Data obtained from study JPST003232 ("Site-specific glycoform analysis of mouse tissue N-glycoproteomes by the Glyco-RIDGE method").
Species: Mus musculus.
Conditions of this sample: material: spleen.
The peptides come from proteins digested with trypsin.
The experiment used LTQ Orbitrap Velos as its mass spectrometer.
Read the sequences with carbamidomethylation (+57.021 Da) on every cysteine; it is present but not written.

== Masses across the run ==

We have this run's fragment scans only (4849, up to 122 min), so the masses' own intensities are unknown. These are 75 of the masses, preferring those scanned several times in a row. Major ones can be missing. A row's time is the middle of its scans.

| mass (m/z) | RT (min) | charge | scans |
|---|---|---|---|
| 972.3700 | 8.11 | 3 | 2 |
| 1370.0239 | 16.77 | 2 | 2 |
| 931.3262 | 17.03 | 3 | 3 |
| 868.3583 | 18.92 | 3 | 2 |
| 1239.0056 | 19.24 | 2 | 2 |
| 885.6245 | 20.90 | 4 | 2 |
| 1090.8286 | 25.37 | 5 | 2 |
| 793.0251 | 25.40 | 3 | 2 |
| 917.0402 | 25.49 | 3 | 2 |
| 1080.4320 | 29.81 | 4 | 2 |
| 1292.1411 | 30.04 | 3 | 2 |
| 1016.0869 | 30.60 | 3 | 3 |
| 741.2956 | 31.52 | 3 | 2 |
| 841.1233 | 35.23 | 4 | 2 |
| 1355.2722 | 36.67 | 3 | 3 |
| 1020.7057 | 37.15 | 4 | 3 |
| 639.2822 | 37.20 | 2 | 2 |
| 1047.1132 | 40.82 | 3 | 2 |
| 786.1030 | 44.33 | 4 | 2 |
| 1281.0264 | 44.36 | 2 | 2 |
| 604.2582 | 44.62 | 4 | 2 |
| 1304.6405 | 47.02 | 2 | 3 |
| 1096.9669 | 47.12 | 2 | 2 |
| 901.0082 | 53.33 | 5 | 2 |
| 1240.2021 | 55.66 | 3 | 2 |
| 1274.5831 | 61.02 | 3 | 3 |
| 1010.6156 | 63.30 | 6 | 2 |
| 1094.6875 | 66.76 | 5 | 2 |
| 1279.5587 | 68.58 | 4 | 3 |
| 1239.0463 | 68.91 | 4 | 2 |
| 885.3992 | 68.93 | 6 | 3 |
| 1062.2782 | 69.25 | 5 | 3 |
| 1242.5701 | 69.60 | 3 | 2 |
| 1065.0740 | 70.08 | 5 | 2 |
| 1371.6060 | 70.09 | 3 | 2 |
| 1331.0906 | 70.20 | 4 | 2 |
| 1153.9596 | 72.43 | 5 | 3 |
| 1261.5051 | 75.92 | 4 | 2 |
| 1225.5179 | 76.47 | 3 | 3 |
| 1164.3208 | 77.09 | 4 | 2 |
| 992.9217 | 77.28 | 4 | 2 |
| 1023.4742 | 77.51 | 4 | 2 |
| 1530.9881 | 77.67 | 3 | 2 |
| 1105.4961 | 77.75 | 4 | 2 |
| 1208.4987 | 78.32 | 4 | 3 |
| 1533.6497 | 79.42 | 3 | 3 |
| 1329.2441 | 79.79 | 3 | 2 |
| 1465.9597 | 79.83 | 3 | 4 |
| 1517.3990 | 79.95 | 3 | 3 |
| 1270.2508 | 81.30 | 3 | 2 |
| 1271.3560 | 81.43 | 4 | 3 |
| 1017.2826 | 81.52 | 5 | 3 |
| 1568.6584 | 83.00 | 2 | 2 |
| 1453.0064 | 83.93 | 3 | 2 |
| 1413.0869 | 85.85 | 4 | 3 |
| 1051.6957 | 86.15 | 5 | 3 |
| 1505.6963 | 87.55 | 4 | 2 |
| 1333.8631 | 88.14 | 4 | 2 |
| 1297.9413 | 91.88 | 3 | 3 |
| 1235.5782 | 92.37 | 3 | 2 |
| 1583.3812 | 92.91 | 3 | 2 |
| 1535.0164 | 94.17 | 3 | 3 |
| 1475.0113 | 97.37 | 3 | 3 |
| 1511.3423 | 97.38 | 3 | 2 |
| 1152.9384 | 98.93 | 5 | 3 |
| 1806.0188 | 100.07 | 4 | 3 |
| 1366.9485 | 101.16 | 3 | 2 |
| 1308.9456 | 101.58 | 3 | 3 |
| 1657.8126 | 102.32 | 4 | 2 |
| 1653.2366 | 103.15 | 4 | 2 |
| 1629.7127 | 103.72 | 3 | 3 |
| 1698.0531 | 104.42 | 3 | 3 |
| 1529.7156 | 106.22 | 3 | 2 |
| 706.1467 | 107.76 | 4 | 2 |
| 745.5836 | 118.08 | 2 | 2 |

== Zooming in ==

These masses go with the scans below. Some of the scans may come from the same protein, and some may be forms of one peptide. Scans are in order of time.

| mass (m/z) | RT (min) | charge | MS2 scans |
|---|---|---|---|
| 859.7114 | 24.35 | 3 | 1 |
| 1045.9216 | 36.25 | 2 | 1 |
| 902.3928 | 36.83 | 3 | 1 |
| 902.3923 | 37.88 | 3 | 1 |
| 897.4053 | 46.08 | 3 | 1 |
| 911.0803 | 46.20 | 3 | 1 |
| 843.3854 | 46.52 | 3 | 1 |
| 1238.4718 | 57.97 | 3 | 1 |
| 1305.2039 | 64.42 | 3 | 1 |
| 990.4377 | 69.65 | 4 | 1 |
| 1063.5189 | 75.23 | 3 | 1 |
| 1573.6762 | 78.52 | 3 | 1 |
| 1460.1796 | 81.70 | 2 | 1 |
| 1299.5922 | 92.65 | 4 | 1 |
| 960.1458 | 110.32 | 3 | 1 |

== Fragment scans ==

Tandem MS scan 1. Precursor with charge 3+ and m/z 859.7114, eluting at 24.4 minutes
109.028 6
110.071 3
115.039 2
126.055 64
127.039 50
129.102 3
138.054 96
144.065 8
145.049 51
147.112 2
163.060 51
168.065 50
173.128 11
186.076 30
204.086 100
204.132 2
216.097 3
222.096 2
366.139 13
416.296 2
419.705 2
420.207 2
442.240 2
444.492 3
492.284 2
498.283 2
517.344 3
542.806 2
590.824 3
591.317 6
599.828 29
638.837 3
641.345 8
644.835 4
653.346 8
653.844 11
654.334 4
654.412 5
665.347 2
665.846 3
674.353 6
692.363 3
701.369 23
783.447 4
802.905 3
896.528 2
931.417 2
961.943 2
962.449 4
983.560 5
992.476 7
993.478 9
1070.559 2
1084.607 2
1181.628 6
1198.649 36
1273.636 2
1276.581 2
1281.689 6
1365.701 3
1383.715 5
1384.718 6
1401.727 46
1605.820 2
Best match: N[Glycan:HexNAc2Hex6]TSLEHTRLK (probable)
Protein: Protein disulfide-isomerase TMX3 (Tmx3, Q8BXZ1)
Identified fragments:
204.09	HexNAc oxonium
138.05	HexNAc fragment oxonium
168.07	HexNAc-2H2O oxonium
1401.73	Y1
1198.65	Y0
186.08	HexNAc-H2O oxonium
599.83	Y0 2+
701.37	Y1 2+
366.14	HexHexNAc oxonium
144.07	HexNAc fragment oxonium
983.56	y8
783.45	y6
110.07	immonium H
216.10	b2
517.34	y4
802.91	Y2 2+
129.10	y1-H2O
896.53	y7
1084.61	y9
542.81	y9 2+
492.28	y8 2+
147.11	y1
416.30	y3

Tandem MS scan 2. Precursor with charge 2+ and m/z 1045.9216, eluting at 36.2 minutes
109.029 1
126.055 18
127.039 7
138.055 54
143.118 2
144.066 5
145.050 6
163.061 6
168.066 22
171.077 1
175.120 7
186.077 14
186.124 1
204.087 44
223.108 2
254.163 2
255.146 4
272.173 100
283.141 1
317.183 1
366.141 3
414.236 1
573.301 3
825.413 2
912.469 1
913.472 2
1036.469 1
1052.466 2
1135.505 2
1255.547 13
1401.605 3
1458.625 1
Best match: SYN[Glycan:HexNAc2Hex3Fuc1]DSVDPR (probable)
Protein: Myeloperoxidase (Mpo, P11247)
Identified fragments:
272.17	y2
138.06	HexNAc fragment oxonium
204.09	HexNAc oxonium
168.07	HexNAc-2H2O oxonium
186.08	HexNAc-H2O oxonium
1255.55	Y1
175.12	y1
144.07	HexNAc fragment oxonium
255.15	y2-NH3
573.30	y5
1401.61	Y1+Fuc
366.14	HexHexNAc oxonium
1052.47	Y0
223.11	a2
254.16	y2-H2O
1458.63	Y2

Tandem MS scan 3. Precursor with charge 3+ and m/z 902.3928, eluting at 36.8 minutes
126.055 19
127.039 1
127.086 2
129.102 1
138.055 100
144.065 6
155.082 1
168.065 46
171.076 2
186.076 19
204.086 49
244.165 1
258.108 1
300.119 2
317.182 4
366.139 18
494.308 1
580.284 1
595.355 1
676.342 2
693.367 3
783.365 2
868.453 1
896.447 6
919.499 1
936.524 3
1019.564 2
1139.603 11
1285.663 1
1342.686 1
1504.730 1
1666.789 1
Best match: NN[Glycan:HexNAc4Hex5Fuc1]LTHLPK (probable)
Protein: Platelet glycoprotein V (Gp5, O08742)
Identified fragments:
138.06	HexNAc fragment oxonium
204.09	HexNAc oxonium
168.07	HexNAc-2H2O oxonium
186.08	HexNAc-H2O oxonium
366.14	HexHexNAc oxonium
1139.60	Y1
144.07	HexNAc fragment oxonium
693.37	b6
936.52	Y0
676.34	b6-NH3
1285.66	Y1+Fuc
129.10	y1-H2O
494.31	y4
1342.69	Y2
580.28	b5
1666.79	Y4
1504.73	Y3
244.17	y2
595.36	y5

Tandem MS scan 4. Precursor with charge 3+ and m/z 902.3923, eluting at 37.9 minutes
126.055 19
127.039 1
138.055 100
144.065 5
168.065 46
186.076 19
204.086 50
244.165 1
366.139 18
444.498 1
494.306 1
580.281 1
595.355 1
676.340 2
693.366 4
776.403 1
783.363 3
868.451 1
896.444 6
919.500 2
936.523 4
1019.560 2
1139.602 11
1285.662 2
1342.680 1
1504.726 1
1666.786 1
Best match: NN[Glycan:HexNAc4Hex5Fuc1]LTHLPK (probable)
Protein: Platelet glycoprotein V (Gp5, O08742)
Identified fragments:
138.06	HexNAc fragment oxonium
204.09	HexNAc oxonium
168.07	HexNAc-2H2O oxonium
186.08	HexNAc-H2O oxonium
366.14	HexHexNAc oxonium
1139.60	Y1
144.07	HexNAc fragment oxonium
936.52	Y0
693.37	b6
676.34	b6-NH3
1285.66	Y1+Fuc
1342.68	Y2
1666.79	Y4
580.28	b5
1504.73	Y3
494.31	y4
595.36	y5
244.17	y2

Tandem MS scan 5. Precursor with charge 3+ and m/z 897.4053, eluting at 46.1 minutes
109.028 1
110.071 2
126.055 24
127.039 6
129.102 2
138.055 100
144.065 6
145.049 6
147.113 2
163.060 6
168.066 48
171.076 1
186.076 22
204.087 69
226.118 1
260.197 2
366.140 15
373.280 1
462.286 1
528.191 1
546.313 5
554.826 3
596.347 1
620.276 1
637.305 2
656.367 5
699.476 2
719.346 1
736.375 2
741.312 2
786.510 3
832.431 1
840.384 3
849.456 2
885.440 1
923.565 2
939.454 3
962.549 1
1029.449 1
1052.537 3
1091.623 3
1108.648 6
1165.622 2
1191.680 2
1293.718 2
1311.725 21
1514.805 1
Best match: AN[Glycan:HexNAc3Hex6]HSGAVVLLK (probable)
Protein: Integrin alpha-6 (Itga6, Q61739)
Identified fragments:
138.06	HexNAc fragment oxonium
204.09	HexNAc oxonium
168.07	HexNAc-2H2O oxonium
186.08	HexNAc-H2O oxonium
1311.73	Y1
366.14	HexHexNAc oxonium
1108.65	Y0
144.07	HexNAc fragment oxonium
656.37	Y1 2+
554.83	Y0 2+
786.51	y8
923.57	y9
147.11	y1
129.10	y1-H2O
736.38	b8
637.31	b7
699.48	y7
260.20	y2
849.46	b9
110.07	immonium H
962.55	b10
462.29	y9 2+
832.43	b9-NH3
719.35	b8-NH3
620.28	b7-NH3
373.28	y3
1514.81	Y2
528.19	Hex2HexNAc oxonium

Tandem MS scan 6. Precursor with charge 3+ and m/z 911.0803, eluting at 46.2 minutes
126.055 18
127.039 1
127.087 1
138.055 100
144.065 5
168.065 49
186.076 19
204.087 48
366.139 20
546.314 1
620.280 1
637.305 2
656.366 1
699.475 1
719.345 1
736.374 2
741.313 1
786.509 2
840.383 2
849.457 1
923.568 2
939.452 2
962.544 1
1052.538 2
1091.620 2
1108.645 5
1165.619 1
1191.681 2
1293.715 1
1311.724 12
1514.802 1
Best match: AN[Glycan:HexNAc4Hex5]HSGAVVLLK (probable)
Protein: Integrin alpha-6 (Itga6, Q61739)
Identified fragments:
138.06	HexNAc fragment oxonium
168.07	HexNAc-2H2O oxonium
204.09	HexNAc oxonium
366.14	HexHexNAc oxonium
186.08	HexNAc-H2O oxonium
1311.72	Y1
144.07	HexNAc fragment oxonium
1108.65	Y0
637.31	b7
736.37	b8
786.51	y8
923.57	y9
849.46	b9
719.35	b8-NH3
962.54	b10
699.48	y7
1514.80	Y2
620.28	b7-NH3
656.37	Y1 2+

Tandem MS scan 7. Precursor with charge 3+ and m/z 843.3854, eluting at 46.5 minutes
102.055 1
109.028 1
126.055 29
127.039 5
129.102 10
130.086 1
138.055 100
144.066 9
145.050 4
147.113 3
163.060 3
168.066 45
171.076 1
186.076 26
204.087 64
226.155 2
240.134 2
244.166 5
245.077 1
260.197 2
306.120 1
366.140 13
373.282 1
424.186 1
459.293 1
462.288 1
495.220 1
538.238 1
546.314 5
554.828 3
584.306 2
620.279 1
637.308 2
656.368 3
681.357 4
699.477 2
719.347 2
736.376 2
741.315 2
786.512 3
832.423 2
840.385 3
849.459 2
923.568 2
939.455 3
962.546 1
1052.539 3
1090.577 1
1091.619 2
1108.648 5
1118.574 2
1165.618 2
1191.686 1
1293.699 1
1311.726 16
Best match: AN[Glycan:HexNAc3Hex5]HSGAVVLLK (probable)
Protein: Integrin alpha-6 (Itga6, Q61739)
Identified fragments:
138.06	HexNAc fragment oxonium
204.09	HexNAc oxonium
168.07	HexNAc-2H2O oxonium
186.08	HexNAc-H2O oxonium
1311.73	Y1
366.14	HexHexNAc oxonium
129.10	y1-H2O
144.07	HexNAc fragment oxonium
1108.65	Y0
656.37	Y1 2+
147.11	y1
786.51	y8
554.83	Y0 2+
923.57	y9
736.38	b8
637.31	b7
699.48	y7
260.20	y2
849.46	b9
719.35	b8-NH3
462.29	y9 2+
620.28	b7-NH3
962.55	b10
130.09	y1-NH3
538.24	b6
306.12	b3-NH3
373.28	y3

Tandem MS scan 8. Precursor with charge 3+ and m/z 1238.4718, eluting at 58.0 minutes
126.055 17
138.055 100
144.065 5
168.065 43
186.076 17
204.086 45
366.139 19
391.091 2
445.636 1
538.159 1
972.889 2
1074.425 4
Best match: unknown

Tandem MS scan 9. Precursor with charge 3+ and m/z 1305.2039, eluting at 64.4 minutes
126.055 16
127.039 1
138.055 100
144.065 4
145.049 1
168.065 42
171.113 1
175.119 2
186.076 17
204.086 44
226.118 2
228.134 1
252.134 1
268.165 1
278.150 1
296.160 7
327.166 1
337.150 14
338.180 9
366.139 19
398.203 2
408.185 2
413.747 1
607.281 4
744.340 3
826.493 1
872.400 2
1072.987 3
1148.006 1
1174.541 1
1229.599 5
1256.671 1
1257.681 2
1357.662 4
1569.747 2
Best match: NLTSCPDGAPFIQHGPDYR carrying about 1769 Da of N-glycan of unsettled composition (probable)
Protein: Sodium/potassium-transporting ATPase subunit beta-3 (Atp1b3, P97370)
Identified fragments:
138.06	HexNAc fragment oxonium
204.09	HexNAc oxonium
168.07	HexNAc-2H2O oxonium
366.14	HexHexNAc oxonium
186.08	HexNAc-H2O oxonium
338.18	y2
1229.60	y10
144.07	HexNAc fragment oxonium
607.28	y5
1357.66	y12
744.34	y6
1072.99	Y0 2+
872.40	y7
1569.75	y14
226.12	int. GAP
398.20	b4-H2O
175.12	y1
1174.54	Y1 2+
228.13	b2

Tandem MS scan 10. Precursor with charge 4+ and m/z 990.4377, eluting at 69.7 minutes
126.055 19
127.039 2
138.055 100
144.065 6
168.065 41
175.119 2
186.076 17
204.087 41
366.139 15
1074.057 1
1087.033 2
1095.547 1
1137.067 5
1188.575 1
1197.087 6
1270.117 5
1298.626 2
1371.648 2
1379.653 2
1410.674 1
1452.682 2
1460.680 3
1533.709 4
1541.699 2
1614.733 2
Best match: unknown

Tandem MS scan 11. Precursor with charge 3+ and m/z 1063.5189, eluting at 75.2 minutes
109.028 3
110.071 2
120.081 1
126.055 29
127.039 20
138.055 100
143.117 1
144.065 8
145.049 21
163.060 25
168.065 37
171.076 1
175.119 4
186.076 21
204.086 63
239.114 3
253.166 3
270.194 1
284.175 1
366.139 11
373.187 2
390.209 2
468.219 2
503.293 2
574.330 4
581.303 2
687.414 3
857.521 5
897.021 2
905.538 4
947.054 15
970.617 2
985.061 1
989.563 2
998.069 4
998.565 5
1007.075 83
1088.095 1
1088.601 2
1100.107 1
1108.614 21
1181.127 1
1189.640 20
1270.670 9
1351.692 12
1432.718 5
Best match: LRN[Glycan:HexNAc2Hex6]LTNQLGLLAINTR (probable)
Protein: Myeloperoxidase (Mpo, P11247)
Identified fragments:
138.06	HexNAc fragment oxonium
1007.08	Y1 2+
204.09	HexNAc oxonium
168.07	HexNAc-2H2O oxonium
1108.61	Y2 2+
186.08	HexNAc-H2O oxonium
1189.64	Y3 2+
1351.69	Y5 2+
366.14	HexHexNAc oxonium
1270.67	Y4 2+
144.07	HexNAc fragment oxonium
857.52	y8
175.12	y1
905.54	Y0 2+
574.33	y5
253.17	b2-NH3
687.41	y6
503.29	y4
390.21	y3
270.19	b2

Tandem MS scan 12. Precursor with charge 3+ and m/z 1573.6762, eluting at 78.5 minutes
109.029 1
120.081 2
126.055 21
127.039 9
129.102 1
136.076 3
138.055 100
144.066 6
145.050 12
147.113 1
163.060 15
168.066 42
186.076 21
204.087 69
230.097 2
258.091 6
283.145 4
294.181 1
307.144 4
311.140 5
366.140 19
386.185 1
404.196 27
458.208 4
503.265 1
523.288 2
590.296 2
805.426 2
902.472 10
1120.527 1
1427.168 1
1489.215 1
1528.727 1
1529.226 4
Best match: YFFLQSVDSDGRN[Glycan:HexNAc2Hex9]FTSSPPGQTQFK with an M+1 precursor (probable)
Protein: Protein O-glucosyltransferase 3 (Poglut3, G5E897)
Identified fragments:
138.06	HexNAc fragment oxonium
204.09	HexNAc oxonium
168.07	HexNAc-2H2O oxonium
186.08	HexNAc-H2O oxonium
366.14	HexHexNAc oxonium
902.47	y8
144.07	HexNAc fragment oxonium
311.14	b2
458.21	b3
1529.23	Y1 2+ isotope
283.15	a2
136.08	immonium Y
805.43	y7
523.29	y4
120.08	immonium F
294.18	y2
129.10	y1-H2O
1427.17	Y0 2+
1528.73	Y1 2+
147.11	y1

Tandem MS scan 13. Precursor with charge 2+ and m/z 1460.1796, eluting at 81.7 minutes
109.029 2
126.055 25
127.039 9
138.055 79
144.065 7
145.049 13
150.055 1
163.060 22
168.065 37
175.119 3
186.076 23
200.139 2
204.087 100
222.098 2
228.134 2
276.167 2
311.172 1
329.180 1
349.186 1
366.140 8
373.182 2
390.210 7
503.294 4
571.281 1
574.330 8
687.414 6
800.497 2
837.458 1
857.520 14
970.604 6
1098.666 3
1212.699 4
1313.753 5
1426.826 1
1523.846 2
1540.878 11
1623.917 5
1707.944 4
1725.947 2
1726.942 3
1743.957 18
Best match: N[Glycan:HexNAc2Hex6]LTNQLGLLAINTR (probable)
Protein: Myeloperoxidase (Mpo, P11247)
Identified fragments:
204.09	HexNAc oxonium
138.06	HexNAc fragment oxonium
168.07	HexNAc-2H2O oxonium
186.08	HexNAc-H2O oxonium
1743.96	Y1
857.52	y8
1540.88	Y0
574.33	y5
366.14	HexHexNAc oxonium
390.21	y3
144.07	HexNAc fragment oxonium
687.41	y6
970.60	y9
1313.75	y12
503.29	y4
1212.70	y11
175.12	y1
1098.67	y10
228.13	b2
800.50	y7
200.14	a2
276.17	y2
373.18	y3-NH3
329.18	b3
311.17	b3-H2O
571.28	b5
1426.83	y13

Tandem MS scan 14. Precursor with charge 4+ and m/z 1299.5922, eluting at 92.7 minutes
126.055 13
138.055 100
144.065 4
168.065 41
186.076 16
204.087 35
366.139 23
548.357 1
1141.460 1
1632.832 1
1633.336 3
Best match: no peptide assigned

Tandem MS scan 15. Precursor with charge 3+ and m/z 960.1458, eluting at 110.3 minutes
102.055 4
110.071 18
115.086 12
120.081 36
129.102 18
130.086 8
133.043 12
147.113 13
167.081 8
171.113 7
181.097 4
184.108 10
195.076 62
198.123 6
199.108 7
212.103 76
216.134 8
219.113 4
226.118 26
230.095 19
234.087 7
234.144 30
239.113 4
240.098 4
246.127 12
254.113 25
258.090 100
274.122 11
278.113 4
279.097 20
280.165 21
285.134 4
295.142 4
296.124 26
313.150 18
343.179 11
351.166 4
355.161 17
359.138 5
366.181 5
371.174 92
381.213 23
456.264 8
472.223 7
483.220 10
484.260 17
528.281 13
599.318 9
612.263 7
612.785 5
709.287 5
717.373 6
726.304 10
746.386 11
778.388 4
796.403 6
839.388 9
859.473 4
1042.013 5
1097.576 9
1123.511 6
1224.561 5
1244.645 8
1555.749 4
Best match: NPTPCIIPQEQENIFHTIFAFFSK (secure)
Protein: Integrin alpha-9 (Itga9, B8JK39)
Identified fragments:
258.09	int. PC
371.17	int. PCI
212.10	b2
195.08	b2-NH3
120.08	immonium F
234.14	y2
296.12	b3-NH3
226.12	int. PQ
381.21	y3
230.10	int. PC-CO
313.15	b3
129.10	y1-H2O
110.07	immonium H
355.16	int. PQE
484.26	int. PCII
147.11	y1
528.28	y4
246.13	int. CI-CO
133.04	immonium C(cam)
746.39	y6
274.12	int. CI
483.22	int. PQEQ
184.11	a2
726.30	int. PQEQEN
599.32	y5
1097.58	y9
1244.65	y10
130.09	y1-NH3
216.13	y2-H2O
612.26	int. PQEQE
199.11	int. PT
472.22	int. TPCI
171.11	int. PT-CO
198.12	int. PQ-CO
796.40	b7
366.18	int. FAF
359.14	int. TPC
1042.01	y17 2+
859.47	y7
181.10	int. PT-H2O
778.39	b7-H2O
285.13	int. FH
239.11	int. HT
219.11	int. FA
102.06	immonium E
295.14	b3-H2O

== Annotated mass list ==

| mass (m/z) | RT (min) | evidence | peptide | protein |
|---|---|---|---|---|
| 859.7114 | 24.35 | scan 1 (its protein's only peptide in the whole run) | N[Glycan:HexNAc2Hex6]TSLEHTRLK | Tmx3 (rests on one peptide) |
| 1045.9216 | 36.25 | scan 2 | SYN[Glycan:HexNAc2Hex3Fuc1]DSVDPR | Mpo |
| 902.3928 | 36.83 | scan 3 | NN[Glycan:HexNAc4Hex5Fuc1]LTHLPK | Gp5 |
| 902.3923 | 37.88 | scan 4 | NN[Glycan:HexNAc4Hex5Fuc1]LTHLPK | Gp5 |
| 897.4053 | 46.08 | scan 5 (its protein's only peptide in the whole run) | AN[Glycan:HexNAc3Hex6]HSGAVVLLK | Itga6 (rests on one peptide) |
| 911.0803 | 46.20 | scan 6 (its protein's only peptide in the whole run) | AN[Glycan:HexNAc4Hex5]HSGAVVLLK | Itga6 (rests on one peptide) |
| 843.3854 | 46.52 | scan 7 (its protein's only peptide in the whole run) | AN[Glycan:HexNAc3Hex5]HSGAVVLLK | Itga6 (rests on one peptide) |
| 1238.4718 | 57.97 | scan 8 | unknown | - |
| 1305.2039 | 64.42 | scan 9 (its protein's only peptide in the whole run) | NLTSCPDGAPFIQHGPDYR, glycosylated (about 1769 Da of glycan, composition uncertain) | Atp1b3 (rests on one peptide) |
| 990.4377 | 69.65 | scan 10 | unknown | - |
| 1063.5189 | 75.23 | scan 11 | LRN[Glycan:HexNAc2Hex6]LTNQLGLLAINTR | Mpo |
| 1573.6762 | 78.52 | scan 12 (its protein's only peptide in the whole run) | YFFLQSVDSDGRN[Glycan:HexNAc2Hex9]FTSSPPGQTQFK with an M+1 precursor | Poglut3 (rests on one peptide) |
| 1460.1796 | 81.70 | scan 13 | N[Glycan:HexNAc2Hex6]LTNQLGLLAINTR | Mpo |
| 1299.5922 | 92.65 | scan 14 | unknown | - |
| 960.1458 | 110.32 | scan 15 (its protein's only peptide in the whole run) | NPTPCIIPQEQENIFHTIFAFFSK | Itga9 (rests on one peptide) |

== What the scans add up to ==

- Scans 2, 11 and 13: 3 peptides of Myeloperoxidase (Mpo, P11247). These scans cover residues 327-342 and 455-463 of its 718 residues.